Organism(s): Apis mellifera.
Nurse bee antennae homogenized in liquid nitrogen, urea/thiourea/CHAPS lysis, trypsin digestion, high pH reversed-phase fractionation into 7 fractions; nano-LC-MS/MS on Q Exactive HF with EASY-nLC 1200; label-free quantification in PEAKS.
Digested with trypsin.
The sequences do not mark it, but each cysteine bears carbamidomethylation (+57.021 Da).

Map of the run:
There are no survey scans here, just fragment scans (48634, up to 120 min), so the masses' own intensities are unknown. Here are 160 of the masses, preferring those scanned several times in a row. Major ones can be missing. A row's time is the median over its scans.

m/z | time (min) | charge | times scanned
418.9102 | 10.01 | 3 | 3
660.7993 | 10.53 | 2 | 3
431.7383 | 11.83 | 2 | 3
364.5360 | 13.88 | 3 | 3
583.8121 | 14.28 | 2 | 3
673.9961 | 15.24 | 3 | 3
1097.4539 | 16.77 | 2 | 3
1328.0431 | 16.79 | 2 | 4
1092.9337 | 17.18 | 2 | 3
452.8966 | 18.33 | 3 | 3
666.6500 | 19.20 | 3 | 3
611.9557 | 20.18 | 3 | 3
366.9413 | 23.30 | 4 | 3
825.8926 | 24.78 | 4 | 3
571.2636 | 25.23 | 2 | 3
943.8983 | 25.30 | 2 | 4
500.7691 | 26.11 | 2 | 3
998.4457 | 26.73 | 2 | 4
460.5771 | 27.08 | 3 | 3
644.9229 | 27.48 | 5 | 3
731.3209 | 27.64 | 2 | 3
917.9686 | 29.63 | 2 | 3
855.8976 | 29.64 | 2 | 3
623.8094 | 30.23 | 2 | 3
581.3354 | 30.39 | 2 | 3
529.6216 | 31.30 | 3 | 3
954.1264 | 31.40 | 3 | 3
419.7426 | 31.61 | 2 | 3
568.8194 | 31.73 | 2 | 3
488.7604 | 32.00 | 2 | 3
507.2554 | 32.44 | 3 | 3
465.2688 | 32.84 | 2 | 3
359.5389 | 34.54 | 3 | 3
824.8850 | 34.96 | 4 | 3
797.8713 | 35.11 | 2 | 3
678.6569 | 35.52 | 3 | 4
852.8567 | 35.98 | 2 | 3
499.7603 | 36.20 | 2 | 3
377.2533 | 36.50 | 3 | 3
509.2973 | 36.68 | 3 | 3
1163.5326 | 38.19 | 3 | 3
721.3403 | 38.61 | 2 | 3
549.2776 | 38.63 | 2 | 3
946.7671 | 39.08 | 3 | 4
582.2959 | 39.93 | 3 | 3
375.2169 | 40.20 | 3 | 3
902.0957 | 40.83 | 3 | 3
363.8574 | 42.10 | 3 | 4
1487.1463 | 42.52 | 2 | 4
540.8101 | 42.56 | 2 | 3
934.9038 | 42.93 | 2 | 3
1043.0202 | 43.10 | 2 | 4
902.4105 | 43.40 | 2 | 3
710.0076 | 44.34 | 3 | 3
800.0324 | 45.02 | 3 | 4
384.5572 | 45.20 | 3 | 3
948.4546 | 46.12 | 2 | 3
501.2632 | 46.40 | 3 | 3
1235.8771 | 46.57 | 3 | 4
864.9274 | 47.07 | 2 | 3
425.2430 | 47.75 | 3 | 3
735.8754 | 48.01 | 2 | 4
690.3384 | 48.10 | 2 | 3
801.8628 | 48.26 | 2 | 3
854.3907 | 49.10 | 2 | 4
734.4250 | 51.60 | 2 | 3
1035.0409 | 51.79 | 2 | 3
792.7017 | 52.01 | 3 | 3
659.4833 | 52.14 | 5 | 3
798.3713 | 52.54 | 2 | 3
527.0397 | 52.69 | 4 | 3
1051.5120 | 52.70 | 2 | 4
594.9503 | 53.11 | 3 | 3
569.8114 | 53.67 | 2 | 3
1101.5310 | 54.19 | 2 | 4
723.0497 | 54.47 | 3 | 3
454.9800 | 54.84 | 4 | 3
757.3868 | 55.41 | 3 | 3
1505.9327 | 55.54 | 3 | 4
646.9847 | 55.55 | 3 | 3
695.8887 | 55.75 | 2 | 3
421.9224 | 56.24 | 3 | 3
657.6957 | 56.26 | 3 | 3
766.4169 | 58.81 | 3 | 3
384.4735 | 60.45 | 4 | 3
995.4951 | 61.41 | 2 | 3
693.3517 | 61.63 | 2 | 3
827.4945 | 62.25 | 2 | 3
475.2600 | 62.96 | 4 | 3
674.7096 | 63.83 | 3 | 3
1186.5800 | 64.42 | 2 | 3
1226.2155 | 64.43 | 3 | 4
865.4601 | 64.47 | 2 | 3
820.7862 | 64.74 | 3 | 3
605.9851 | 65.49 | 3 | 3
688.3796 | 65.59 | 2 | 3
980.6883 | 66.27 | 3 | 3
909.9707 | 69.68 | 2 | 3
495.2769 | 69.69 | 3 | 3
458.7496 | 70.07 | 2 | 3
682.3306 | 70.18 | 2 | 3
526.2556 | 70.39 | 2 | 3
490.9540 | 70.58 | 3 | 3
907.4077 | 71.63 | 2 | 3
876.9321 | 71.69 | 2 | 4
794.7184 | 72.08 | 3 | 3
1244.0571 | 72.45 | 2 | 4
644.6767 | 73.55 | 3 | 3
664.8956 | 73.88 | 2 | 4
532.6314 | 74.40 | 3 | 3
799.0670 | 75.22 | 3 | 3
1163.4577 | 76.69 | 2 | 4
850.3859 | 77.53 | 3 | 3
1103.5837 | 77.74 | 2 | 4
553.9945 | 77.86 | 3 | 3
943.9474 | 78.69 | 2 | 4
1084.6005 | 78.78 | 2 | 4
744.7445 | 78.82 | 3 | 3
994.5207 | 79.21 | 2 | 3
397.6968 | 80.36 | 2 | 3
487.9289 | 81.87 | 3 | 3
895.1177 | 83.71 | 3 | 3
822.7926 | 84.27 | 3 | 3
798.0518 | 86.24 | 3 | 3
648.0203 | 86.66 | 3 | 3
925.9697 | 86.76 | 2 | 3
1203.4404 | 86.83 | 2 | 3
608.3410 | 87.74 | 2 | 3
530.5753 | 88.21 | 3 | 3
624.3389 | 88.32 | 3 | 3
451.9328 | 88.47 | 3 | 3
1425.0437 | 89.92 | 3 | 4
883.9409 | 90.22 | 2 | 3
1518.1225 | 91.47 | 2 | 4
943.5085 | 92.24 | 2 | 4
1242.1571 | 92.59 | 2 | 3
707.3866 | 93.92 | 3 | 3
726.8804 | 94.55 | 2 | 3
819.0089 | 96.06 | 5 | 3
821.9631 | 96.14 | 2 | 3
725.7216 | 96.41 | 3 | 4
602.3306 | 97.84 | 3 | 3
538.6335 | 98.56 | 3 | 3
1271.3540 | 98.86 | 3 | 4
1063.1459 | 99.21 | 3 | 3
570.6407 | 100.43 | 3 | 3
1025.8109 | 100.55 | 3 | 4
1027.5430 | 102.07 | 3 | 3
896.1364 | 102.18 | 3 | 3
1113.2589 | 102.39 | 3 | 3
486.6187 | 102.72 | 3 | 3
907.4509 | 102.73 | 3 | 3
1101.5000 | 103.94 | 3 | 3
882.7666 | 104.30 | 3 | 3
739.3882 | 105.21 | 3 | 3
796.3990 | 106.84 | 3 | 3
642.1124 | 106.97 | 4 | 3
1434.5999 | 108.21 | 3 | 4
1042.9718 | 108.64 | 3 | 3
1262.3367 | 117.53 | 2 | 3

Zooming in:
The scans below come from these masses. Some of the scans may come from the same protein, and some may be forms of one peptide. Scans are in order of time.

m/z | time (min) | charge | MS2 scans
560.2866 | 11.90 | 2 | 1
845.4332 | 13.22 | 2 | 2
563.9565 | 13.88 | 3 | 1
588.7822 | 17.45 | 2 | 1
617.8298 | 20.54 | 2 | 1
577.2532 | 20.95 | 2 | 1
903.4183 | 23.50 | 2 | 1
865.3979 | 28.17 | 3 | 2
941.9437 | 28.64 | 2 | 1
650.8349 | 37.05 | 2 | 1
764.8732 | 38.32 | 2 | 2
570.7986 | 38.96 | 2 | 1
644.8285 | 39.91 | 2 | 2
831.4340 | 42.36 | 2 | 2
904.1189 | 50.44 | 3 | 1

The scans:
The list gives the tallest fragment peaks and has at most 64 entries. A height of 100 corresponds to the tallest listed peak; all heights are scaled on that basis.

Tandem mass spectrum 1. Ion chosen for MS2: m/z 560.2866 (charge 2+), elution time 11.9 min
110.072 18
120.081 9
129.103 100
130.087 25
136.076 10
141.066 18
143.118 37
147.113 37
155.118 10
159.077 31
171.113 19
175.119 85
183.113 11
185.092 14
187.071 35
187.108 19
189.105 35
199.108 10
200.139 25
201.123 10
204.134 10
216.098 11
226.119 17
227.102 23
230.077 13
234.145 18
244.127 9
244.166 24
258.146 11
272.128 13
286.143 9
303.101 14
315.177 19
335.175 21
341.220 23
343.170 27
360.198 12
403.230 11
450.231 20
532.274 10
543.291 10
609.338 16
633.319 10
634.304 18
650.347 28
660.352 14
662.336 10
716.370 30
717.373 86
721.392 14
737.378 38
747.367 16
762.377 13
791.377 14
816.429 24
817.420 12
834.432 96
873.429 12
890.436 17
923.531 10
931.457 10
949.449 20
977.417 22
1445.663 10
Interpretation: VADPSSISTSR (99%)
Fragment assignments:
- 175.119: y1
- 450.231: y4
- 650.347: y6
- 737.378: y7
- 834.432: y8
- 171.113: b2
- 286.143: b3
- 633.319: y6-NH3
- 816.429: y8-H2O
- 931.457: y9-H2O
- 143.118: a2
- 258.146: a3

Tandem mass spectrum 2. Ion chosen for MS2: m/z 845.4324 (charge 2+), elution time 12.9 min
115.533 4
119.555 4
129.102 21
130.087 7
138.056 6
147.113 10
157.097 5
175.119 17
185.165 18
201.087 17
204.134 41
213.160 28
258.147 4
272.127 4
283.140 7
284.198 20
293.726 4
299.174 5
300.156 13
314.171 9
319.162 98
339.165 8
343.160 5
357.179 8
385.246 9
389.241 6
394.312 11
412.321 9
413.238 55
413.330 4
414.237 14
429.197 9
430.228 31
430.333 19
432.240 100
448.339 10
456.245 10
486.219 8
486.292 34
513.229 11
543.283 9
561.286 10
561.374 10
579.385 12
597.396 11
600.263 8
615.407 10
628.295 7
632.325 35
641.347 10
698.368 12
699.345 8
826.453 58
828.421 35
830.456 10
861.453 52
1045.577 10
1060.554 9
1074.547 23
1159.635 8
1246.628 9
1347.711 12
Interpretation: SPSATSVTESKEPLEK (90%)
Fragment assignments:
- 147.113: y1
- 389.241: y3
- 486.292: y4
- 830.456: y7
- 1060.554: y9
- 1159.635: y10
- 1246.628: y11
- 1347.711: y12
- 272.127: b3
- 343.160: b4
- 129.102: y1-H2O
- 130.087: y1-NH3
- 258.147: y2-H2O
- 513.229: b6-H2O
- 699.345: b14-NH3²⁺
- 157.097: a2

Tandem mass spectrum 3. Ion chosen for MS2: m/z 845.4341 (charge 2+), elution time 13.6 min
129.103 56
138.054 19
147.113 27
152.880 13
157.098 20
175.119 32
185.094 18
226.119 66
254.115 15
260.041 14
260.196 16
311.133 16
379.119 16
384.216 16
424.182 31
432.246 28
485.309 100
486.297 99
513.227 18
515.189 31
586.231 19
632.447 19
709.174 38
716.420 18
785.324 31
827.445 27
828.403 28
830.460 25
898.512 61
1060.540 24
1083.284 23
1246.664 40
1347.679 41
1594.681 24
Same precursor as scan 2. The peaks in common include scan 2's y1, y4, y7 and y9.
Interpretation: SPSATSVTESKEPLEK (90%)
Fragment assignments:
- 147.113: y1
- 486.297: y4
- 830.460: y7
- 1060.540: y9
- 1246.664: y11
- 1347.679: y12
- 185.094: b2
- 129.103: y1-H2O
- 254.115: b3-H2O
- 513.227: b6-H2O
- 157.098: a2

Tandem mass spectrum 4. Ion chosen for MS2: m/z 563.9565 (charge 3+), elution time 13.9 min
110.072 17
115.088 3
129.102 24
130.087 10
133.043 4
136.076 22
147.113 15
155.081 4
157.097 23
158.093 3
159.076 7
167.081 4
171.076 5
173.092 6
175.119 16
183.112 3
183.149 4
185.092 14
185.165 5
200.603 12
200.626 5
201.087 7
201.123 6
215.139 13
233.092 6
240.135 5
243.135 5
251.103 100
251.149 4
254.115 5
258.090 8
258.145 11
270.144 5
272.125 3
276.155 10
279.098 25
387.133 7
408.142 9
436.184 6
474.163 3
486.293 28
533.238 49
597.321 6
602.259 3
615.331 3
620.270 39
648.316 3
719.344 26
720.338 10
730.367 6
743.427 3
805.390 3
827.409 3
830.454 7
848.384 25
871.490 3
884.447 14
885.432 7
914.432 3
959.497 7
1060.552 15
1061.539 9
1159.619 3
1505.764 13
Same neutral mass as scan 2, in a different charge state. The peaks in common include scan 2's b3, y1, y4, y7, y9 and y10.
Interpretation: SPSATSVTESKEPLEK (99%)
Fragment assignments:
- 147.113: y1
- 276.155: y2
- 486.293: y4
- 615.331: y5
- 743.427: y6
- 830.454: y7
- 959.497: y8
- 1060.552: y9
- 1159.619: y10
- 1505.764: y14
- 185.092: b2
- 272.125: b3
- 129.102: y1-H2O
- 130.087: y1-NH3
- 258.145: y2-H2O
- 597.321: y5-H2O
- 167.081: b2-H2O
- 254.115: b3-H2O
- 157.097: a2
Another precursor seems to contribute: DYEVSPCEK/2 at m/z 563.74, with b2 279.098, b3 408.142, y3 436.184, y4 533.238, y5 620.270, y7 848.384

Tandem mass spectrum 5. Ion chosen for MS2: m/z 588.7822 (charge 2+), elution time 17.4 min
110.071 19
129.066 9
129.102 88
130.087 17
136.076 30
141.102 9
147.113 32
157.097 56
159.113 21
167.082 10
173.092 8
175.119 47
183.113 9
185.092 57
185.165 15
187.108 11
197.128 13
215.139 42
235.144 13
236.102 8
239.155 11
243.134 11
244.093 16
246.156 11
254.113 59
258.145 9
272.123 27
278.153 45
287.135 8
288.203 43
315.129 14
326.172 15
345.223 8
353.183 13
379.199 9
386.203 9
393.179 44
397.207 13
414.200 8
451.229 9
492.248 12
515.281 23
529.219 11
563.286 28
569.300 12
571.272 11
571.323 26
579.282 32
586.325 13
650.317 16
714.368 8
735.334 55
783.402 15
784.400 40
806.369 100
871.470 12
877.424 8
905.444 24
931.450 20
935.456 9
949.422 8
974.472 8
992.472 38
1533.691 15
Interpretation: SPSVAGDAVDMK (99%)
Fragment assignments:
- 147.113: y1
- 278.153: y2
- 393.179: y3
- 492.248: y4
- 563.286: y5
- 735.334: y7
- 806.369: y8
- 905.444: y9
- 992.472: y10
- 185.092: b2
- 272.123: b3
- 129.102: y1-H2O
- 130.087: y1-NH3
- 167.082: b2-H2O
- 254.113: b3-H2O
- 353.183: b4-H2O
- 157.097: a2
- 129.066: int AG
- 159.113: int SV-CO
- 187.108: int SV
- 244.093: int AGD
- 258.145: int SVA
- 315.129: int AGDA

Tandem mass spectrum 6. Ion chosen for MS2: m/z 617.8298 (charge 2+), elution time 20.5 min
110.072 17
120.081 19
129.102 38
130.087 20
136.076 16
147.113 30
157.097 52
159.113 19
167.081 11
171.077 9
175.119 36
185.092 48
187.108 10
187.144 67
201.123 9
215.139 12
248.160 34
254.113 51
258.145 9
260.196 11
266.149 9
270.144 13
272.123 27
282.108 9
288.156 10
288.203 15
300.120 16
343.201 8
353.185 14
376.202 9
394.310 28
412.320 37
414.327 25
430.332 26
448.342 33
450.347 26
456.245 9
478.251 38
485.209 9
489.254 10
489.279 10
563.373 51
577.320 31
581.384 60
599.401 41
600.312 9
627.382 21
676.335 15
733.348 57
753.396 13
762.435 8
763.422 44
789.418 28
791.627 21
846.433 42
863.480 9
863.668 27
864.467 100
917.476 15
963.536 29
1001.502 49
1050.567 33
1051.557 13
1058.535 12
Interpretation: SPSVTSVVTETK (99%)
Fragment assignments:
- 147.113: y1
- 248.160: y2
- 478.251: y4
- 577.320: y5
- 763.422: y7
- 864.467: y8
- 963.536: y9
- 1050.567: y10
- 185.092: b2
- 272.123: b3
- 129.102: y1-H2O
- 130.087: y1-NH3
- 167.081: b2-H2O
- 254.113: b3-H2O
- 353.185: b4-H2O
- 157.097: a2
- 270.144: int SVT-H2O
- 288.156: int SVT

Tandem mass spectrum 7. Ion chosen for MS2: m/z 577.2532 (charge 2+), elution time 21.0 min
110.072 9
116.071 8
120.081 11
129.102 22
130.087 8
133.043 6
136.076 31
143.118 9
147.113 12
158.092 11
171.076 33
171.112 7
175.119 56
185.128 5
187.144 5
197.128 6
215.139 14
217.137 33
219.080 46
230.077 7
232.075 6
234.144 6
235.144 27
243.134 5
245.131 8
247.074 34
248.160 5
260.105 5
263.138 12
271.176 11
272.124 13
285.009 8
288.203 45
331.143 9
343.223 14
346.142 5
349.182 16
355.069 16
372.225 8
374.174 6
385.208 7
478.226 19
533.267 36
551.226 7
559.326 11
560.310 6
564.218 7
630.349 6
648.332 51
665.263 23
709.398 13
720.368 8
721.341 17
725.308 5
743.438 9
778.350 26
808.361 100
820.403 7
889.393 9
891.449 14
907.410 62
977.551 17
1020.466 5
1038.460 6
Interpretation: DMVCAVESSR (99%)
Fragment assignments:
- 175.119: y1
- 349.182: y3
- 478.226: y4
- 648.332: y6
- 808.361: y7
- 1038.460: y9
- 247.074: b2
- 346.142: b3
- 158.092: y1-NH3
- 1020.466: y9-H2O
- 219.080: a2
- 331.143: int VCA
- 133.043: immonium C(cam)
Another precursor seems to contribute: MLEITCNDR/2 at m/z 576.26, with b2 245.131, b3 374.174, y4 564.218, y5 665.263, y6 778.350

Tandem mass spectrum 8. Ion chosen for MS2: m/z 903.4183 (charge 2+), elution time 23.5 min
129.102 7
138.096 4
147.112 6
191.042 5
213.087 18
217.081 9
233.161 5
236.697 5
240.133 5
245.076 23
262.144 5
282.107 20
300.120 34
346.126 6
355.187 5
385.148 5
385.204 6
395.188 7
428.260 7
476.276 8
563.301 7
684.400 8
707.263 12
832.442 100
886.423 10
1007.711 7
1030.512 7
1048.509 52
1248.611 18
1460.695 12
Interpretation: DETPDSISEPTASTVEK (99%)
Fragment assignments:
- 147.112: y1
- 476.276: y4
- 563.301: y5
- 832.442: y8
- 1048.509: y10
- 1248.611: y12
- 1460.695: y14
- 245.076: b2
- 346.126: b3
- 129.102: y1-H2O
- 1030.512: y10-H2O
- 217.081: a2
- 213.087: int PD
- 282.107: int PDS-H2O
- 300.120: int PDS

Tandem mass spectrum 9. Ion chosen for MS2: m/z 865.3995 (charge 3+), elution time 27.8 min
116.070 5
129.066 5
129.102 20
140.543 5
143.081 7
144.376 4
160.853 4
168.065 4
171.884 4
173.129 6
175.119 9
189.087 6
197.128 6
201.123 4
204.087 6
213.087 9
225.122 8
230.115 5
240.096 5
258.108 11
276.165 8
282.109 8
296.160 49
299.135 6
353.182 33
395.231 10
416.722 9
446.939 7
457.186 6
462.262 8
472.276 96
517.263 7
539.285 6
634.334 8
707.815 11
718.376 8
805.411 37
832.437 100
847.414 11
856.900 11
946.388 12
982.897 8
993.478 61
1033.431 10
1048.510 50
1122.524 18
Compared with scan 8, the neutral mass is about 788.35 Da heavier. Recurring here: that scan's y8 and y10. Moved by the same mass: that scan's b2 to 1033.431 (b9 here).
Interpretation: STPDMTRDETPDSISEPTASTVEK (60%)
Fragment assignments:
- 634.334: y6
- 832.437: y8
- 416.722: y8²⁺
- 1048.510: y10
- 189.087: b2
- 1033.431: b9
- 129.102: y1-H2O

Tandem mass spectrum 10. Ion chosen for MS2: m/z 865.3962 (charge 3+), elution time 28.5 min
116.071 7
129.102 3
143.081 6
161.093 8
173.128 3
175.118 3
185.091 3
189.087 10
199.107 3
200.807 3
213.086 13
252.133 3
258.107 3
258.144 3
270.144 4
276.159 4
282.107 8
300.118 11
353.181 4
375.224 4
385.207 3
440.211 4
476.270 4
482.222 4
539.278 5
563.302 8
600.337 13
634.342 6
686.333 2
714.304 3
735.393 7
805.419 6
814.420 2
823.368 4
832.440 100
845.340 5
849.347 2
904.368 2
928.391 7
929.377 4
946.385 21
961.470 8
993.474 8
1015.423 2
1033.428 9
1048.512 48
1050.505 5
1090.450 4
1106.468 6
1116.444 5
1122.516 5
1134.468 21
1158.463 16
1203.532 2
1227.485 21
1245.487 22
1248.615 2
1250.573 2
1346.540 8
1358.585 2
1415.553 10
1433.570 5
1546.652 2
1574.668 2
Against scan 8, this peptide measures about 788.34 Da heavier. Recurring here: that scan's y4, y5, y8, y10 and y12. Shifted by that mass: that scan's b2 to 1033.428 (b9 here), b3 to 1134.468 (b10 here).
Interpretation: STPDMTRDETPDSISEPTASTVEK (99%)
Fragment assignments:
- 276.159: y2
- 375.224: y3
- 476.270: y4
- 563.302: y5
- 634.342: y6
- 735.393: y7
- 832.440: y8
- 961.470: y9
- 1048.512: y10
- 1248.615: y12
- 1203.532: y22²⁺
- 189.087: b2
- 904.368: b8
- 1033.428: b9
- 1134.468: b10
- 1346.540: b12
- 1433.570: b13
- 1546.652: b14
- 129.102: y1-H2O
- 814.420: y8-H2O
- 1015.423: b9-H2O
- 1116.444: b10-H2O
- 1415.553: b13-H2O
- 161.093: a2
- 258.144: a3
- 1106.468: a10
- 185.091: int PD-CO
- 199.107: int TP
- 213.086: int PD
- 252.133: int PTA-H2O
- 270.144: int PTA
- 282.107: int PDS-H2O
- 300.118: int PDS

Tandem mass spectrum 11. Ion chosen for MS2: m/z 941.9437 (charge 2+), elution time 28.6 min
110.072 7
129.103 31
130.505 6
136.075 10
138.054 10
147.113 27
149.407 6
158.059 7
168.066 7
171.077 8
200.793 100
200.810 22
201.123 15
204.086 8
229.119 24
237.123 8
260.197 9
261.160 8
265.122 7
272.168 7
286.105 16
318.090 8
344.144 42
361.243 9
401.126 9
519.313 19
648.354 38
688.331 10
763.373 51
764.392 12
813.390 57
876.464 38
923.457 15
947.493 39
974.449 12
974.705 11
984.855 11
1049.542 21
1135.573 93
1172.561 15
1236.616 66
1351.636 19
Interpretation: LDDSTDTSTAIDEGTTIK (99%)
Fragment assignments:
- 147.113: y1
- 260.197: y2
- 361.243: y3
- 519.313: y5
- 648.354: y6
- 763.373: y7
- 876.464: y8
- 947.493: y9
- 1135.573: y11
- 1236.616: y12
- 1351.636: y13
- 229.119: b2
- 344.144: b3
- 129.103: y1-H2O
- 201.123: a2
- 318.090: int DDS

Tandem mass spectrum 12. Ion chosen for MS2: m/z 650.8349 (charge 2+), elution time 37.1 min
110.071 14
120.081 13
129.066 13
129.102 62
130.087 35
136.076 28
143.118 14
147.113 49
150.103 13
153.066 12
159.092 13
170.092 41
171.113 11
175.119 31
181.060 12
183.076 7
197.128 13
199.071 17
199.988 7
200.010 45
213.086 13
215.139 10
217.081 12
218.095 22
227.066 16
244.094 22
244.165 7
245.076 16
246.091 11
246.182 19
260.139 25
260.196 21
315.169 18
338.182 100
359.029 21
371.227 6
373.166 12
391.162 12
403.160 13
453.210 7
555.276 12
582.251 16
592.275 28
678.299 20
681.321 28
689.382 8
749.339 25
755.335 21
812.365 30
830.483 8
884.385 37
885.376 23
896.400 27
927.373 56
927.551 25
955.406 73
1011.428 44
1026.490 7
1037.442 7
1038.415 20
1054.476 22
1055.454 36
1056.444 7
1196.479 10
Interpretation: EDEPDTIQILK (85%)
Fragment assignments:
- 147.113: y1
- 260.196: y2
- 927.551: y8
- 245.076: b2
- 129.102: y1-H2O
- 130.087: y1-NH3
- 227.066: b2-H2O
- 217.081: a2

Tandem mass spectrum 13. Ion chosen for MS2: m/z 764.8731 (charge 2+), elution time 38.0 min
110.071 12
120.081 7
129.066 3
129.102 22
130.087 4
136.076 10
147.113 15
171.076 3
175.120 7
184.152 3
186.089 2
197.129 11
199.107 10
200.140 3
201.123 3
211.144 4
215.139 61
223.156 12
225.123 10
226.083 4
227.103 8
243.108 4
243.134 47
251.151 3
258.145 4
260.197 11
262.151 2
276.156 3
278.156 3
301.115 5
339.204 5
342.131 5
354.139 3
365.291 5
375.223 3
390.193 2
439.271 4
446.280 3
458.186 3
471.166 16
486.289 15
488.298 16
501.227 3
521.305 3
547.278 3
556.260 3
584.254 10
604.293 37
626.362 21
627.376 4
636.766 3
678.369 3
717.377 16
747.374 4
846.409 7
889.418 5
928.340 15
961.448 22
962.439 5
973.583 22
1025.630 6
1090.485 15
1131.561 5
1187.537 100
Interpretation: EIVPEDEIGGDDLK (99%)
Fragment assignments:
- 147.113: y1
- 260.197: y2
- 375.223: y3
- 547.278: y5
- 604.293: y6
- 717.377: y7
- 846.409: y8
- 961.448: y9
- 1090.485: y10
- 1187.537: y11
- 243.134: b2
- 129.102: y1-H2O
- 130.087: y1-NH3
- 225.123: b2-H2O
- 215.139: a2
- 197.129: int VP
- 199.107: int PE-CO
- 227.103: int PE
- 342.131: int PED
- 584.254: int PEDEI

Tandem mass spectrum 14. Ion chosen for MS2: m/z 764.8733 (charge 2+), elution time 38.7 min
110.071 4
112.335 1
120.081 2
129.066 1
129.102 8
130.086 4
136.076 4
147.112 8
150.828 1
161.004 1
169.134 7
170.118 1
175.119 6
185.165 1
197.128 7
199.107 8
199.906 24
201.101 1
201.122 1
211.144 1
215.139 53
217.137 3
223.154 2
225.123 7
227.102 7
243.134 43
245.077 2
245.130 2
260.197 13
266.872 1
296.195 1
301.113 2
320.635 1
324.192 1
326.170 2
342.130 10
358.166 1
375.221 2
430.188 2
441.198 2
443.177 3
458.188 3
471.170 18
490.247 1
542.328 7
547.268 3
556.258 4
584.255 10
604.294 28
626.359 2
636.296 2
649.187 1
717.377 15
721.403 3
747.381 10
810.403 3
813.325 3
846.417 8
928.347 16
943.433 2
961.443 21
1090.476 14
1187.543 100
The same precursor as scan 13. Recurring here: scan 13's y3, y5, y6, y7, y8, y9, y10 and y11.
Interpretation: EIVPEDEIGGDDLK (99%)
Fragment assignments:
- 147.112: y1
- 260.197: y2
- 375.221: y3
- 490.247: y4
- 547.268: y5
- 604.294: y6
- 717.377: y7
- 846.417: y8
- 961.443: y9
- 1090.476: y10
- 1187.543: y11
- 243.134: b2
- 129.102: y1-H2O
- 130.086: y1-NH3
- 943.433: y9-H2O
- 225.123: b2-H2O
- 324.192: b3-H2O
- 215.139: a2
- 169.134: int VP-CO
- 197.128: int VP
- 199.107: int PE-CO
- 227.102: int PE
- 245.077: int ED
- 326.170: int VPE
- 342.130: int PED
- 441.198: int VPED
- 471.170: int PEDE
- 584.255: int PEDEI

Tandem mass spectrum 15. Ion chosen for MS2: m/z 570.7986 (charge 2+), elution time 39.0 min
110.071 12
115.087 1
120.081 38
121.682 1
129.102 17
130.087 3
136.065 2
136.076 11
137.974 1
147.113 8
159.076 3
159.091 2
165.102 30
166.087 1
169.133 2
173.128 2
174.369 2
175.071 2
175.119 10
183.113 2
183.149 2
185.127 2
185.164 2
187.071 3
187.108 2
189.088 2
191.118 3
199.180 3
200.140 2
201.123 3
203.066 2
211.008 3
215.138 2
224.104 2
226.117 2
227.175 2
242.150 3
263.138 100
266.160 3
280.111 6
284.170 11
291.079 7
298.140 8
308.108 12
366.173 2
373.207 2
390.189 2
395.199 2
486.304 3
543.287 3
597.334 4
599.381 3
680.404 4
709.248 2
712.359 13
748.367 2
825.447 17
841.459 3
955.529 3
Interpretation: DSILDIAEHK (99%)
Fragment assignments:
- 147.113: y1
- 284.170: y2
- 597.334: y5
- 712.359: y6
- 825.447: y7
- 203.066: b2
- 129.102: y1-H2O
- 130.087: y1-NH3
- 266.160: y2-H2O
- 395.199: y3-H2O
- 298.140: b3-H2O
- 175.071: a2
- 110.071: immonium H

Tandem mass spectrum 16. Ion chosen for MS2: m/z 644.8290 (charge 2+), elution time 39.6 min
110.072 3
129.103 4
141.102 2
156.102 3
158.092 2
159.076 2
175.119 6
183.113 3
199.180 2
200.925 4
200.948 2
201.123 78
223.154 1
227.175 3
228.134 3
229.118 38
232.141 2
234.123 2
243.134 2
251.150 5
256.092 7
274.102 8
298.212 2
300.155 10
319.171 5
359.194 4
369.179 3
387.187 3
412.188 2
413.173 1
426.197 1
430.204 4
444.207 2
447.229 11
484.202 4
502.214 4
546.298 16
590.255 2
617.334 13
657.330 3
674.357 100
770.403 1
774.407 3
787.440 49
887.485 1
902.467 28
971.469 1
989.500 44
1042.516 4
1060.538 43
Interpretation: DIASDIGAVQSGR (99%)
Fragment assignments:
- 175.119: y1
- 232.141: y2
- 319.171: y3
- 447.229: y4
- 546.298: y5
- 617.334: y6
- 674.357: y7
- 787.440: y8
- 902.467: y9
- 989.500: y10
- 1060.538: y11
- 229.118: b2
- 300.155: b3
- 387.187: b4
- 502.214: b5
- 158.092: y1-NH3
- 430.204: y4-NH3
- 657.330: y7-NH3
- 369.179: b4-H2O
- 484.202: b5-H2O
- 201.123: a2
- 359.194: a4
- 159.076: int AS
- 228.134: int VQ
- 256.092: int ASD-H2O
- 274.102: int ASD

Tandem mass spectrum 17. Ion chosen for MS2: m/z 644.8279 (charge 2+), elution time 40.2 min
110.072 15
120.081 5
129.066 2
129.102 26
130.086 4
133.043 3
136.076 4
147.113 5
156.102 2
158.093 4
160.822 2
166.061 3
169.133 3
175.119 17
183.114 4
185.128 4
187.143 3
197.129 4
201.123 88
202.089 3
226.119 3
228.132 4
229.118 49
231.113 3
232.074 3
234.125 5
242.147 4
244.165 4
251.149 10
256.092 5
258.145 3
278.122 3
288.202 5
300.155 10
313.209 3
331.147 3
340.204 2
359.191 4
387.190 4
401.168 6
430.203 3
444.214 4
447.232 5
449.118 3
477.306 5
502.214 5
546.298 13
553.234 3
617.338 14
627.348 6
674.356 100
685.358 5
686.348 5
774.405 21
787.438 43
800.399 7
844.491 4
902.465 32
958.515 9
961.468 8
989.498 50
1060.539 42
The same precursor as scan 16. The peaks in common include scan 16's y4, y5, y6, y7, y8, y9, y10 and y11.
Interpretation: DIASDIGAVQSGR (99%)
Fragment assignments:
- 175.119: y1
- 447.232: y4
- 546.298: y5
- 617.338: y6
- 674.356: y7
- 787.438: y8
- 902.465: y9
- 989.498: y10
- 1060.539: y11
- 229.118: b2
- 300.155: b3
- 387.190: b4
- 502.214: b5
- 158.093: y1-NH3
- 430.203: y4-NH3
- 201.123: a2
- 359.191: a4
- 129.066: int GA
- 185.128: int IA
- 228.132: int VQ
- 242.147: int IGA

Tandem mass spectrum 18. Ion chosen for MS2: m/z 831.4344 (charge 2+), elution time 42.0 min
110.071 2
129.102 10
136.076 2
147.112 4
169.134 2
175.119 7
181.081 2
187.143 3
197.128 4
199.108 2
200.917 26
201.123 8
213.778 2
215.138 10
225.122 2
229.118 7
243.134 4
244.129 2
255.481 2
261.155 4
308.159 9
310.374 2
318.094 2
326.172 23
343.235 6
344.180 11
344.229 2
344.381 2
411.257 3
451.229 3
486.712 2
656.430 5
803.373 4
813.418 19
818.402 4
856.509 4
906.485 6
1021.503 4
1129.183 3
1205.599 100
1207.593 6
Interpretation: EITIPSDTTVETTVR (90%)
Fragment assignments:
- 175.119: y1
- 906.485: y8
- 1021.503: y9
- 1205.599: y11
- 243.134: b2
- 344.180: b3
- 225.122: b2-H2O
- 326.172: b3-H2O
- 215.138: a2
- 201.123: int TV
- 229.118: int VE

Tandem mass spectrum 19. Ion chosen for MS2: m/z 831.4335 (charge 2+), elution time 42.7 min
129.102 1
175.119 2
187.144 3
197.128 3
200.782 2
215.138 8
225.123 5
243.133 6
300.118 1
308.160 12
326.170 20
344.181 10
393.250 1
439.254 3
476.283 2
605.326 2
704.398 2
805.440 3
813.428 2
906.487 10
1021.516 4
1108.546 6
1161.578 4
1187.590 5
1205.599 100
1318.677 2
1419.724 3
Same precursor as scan 18. Shared peaks include that scan's b2, b3, y1, y8, y9 and y11.
Interpretation: EITIPSDTTVETTVR (99%)
Fragment assignments:
- 175.119: y1
- 476.283: y4
- 605.326: y5
- 704.398: y6
- 805.440: y7
- 906.487: y8
- 1021.516: y9
- 1108.546: y10
- 1205.599: y11
- 1318.677: y12
- 1419.724: y13
- 243.133: b2
- 344.181: b3
- 1187.590: y11-H2O
- 225.123: b2-H2O
- 326.170: b3-H2O
- 439.254: b4-H2O
- 215.138: a2
- 300.118: int PSD

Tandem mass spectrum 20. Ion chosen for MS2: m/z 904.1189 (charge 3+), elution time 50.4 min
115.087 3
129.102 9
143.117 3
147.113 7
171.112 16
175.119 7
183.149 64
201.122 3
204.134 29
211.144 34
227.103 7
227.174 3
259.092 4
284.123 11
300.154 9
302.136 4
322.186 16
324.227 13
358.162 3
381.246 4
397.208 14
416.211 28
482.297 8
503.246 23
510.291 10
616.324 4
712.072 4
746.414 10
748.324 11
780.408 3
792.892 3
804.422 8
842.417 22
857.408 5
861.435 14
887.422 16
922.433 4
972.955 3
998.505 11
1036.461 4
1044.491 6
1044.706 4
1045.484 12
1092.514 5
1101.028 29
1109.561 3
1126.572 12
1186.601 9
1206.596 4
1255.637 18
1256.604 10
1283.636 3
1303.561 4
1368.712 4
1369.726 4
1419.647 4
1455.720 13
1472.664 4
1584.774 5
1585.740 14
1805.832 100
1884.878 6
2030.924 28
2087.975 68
Interpretation: IGEPILGSTEEESIEQRPEISPDGK (99%)
Fragment assignments:
- 147.113: y1
- 204.134: y2
- 416.211: y4
- 503.246: y5
- 616.324: y6
- 842.417: y8
- 1255.637: y11
- 1368.712: y12
- 792.892: y14²⁺
- 857.408: y15²⁺
- 2030.924: y18
- 2087.975: y19
- 1044.491: y19²⁺
- 1101.028: y20²⁺
- 171.112: b2
- 300.154: b3
- 397.208: b4
- 510.291: b5
- 1126.572: b11
- 1455.720: b14
- 1584.774: b15
- 129.102: y1-H2O
- 302.136: y3-NH3
- 1109.561: y10-NH3
- 1092.514: y20-NH3²⁺
- 143.117: a2
- 482.297: a5
- 183.149: int PI-CO
- 201.122: int SI
- 211.144: int PI
- 227.103: int EP
- 227.174: int IL
- 259.092: int EE
- 284.123: int GEP
- 324.227: int PIL
- 381.246: int PILG
- 1369.726: y12 M+1

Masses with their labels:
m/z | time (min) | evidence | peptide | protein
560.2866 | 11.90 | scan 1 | VADPSSISTSR | Microtubule-associated protein futsch (A0A7M7SP15)
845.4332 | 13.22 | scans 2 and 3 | SPSATSVTESKEPLEK | Microtubule-associated protein futsch (A0A7M7SP15)
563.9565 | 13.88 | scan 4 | SPSATSVTESKEPLEK | Microtubule-associated protein futsch (A0A7M7SP15)
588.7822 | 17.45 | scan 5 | SPSVAGDAVDMK | Microtubule-associated protein futsch (A0A7M7SP15)
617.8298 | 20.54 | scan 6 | SPSVTSVVTETK | Microtubule-associated protein futsch (A0A7M7SP15)
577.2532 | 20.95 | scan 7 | DMVCAVESSR | Microtubule-associated protein futsch (A0A7M7SP15)
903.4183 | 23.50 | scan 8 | DETPDSISEPTASTVEK | Microtubule-associated protein futsch (A0A7M7SP15)
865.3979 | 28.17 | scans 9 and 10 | STPDMTRDETPDSISEPTASTVEK | Microtubule-associated protein futsch (A0A7M7SP15)
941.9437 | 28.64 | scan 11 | LDDSTDTSTAIDEGTTIK | Microtubule-associated protein futsch (A0A7M7SP15)
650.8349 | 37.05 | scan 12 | EDEPDTIQILK | Microtubule-associated protein futsch (A0A7M7SP15)
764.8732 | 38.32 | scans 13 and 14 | EIVPEDEIGGDDLK | Microtubule-associated protein futsch (A0A7M7SP15)
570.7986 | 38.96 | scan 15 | DSILDIAEHK | Microtubule-associated protein futsch (A0A7M7SP15)
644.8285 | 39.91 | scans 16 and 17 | DIASDIGAVQSGR | Microtubule-associated protein futsch (A0A7M7SP15)
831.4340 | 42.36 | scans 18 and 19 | EITIPSDTTVETTVR | Microtubule-associated protein futsch (A0A7M7SP15)
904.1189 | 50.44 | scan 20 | IGEPILGSTEEESIEQRPEISPDGK | Microtubule-associated protein futsch (A0A7M7SP15)

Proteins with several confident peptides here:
- Scans 1, 2, 3, 4, 5, 6, 7, 8, 10, 11, 12, 13, 14, 15, 16, 17, 18, 19 and 20: 14 peptides of Microtubule-associated protein futsch (LOC725131, A0A7M7SP15). These scans cover residues 4871-4882, 4936-4951, 5085-5096, 5213-5222, 5325-5334, 5542-5565, 5616-5640, 5654-5664, 5719-5732, 5739-5753, 5799-5816, 5858-5870 and 5983-5993 of its 6312 residues. Scan 9 may belong here too.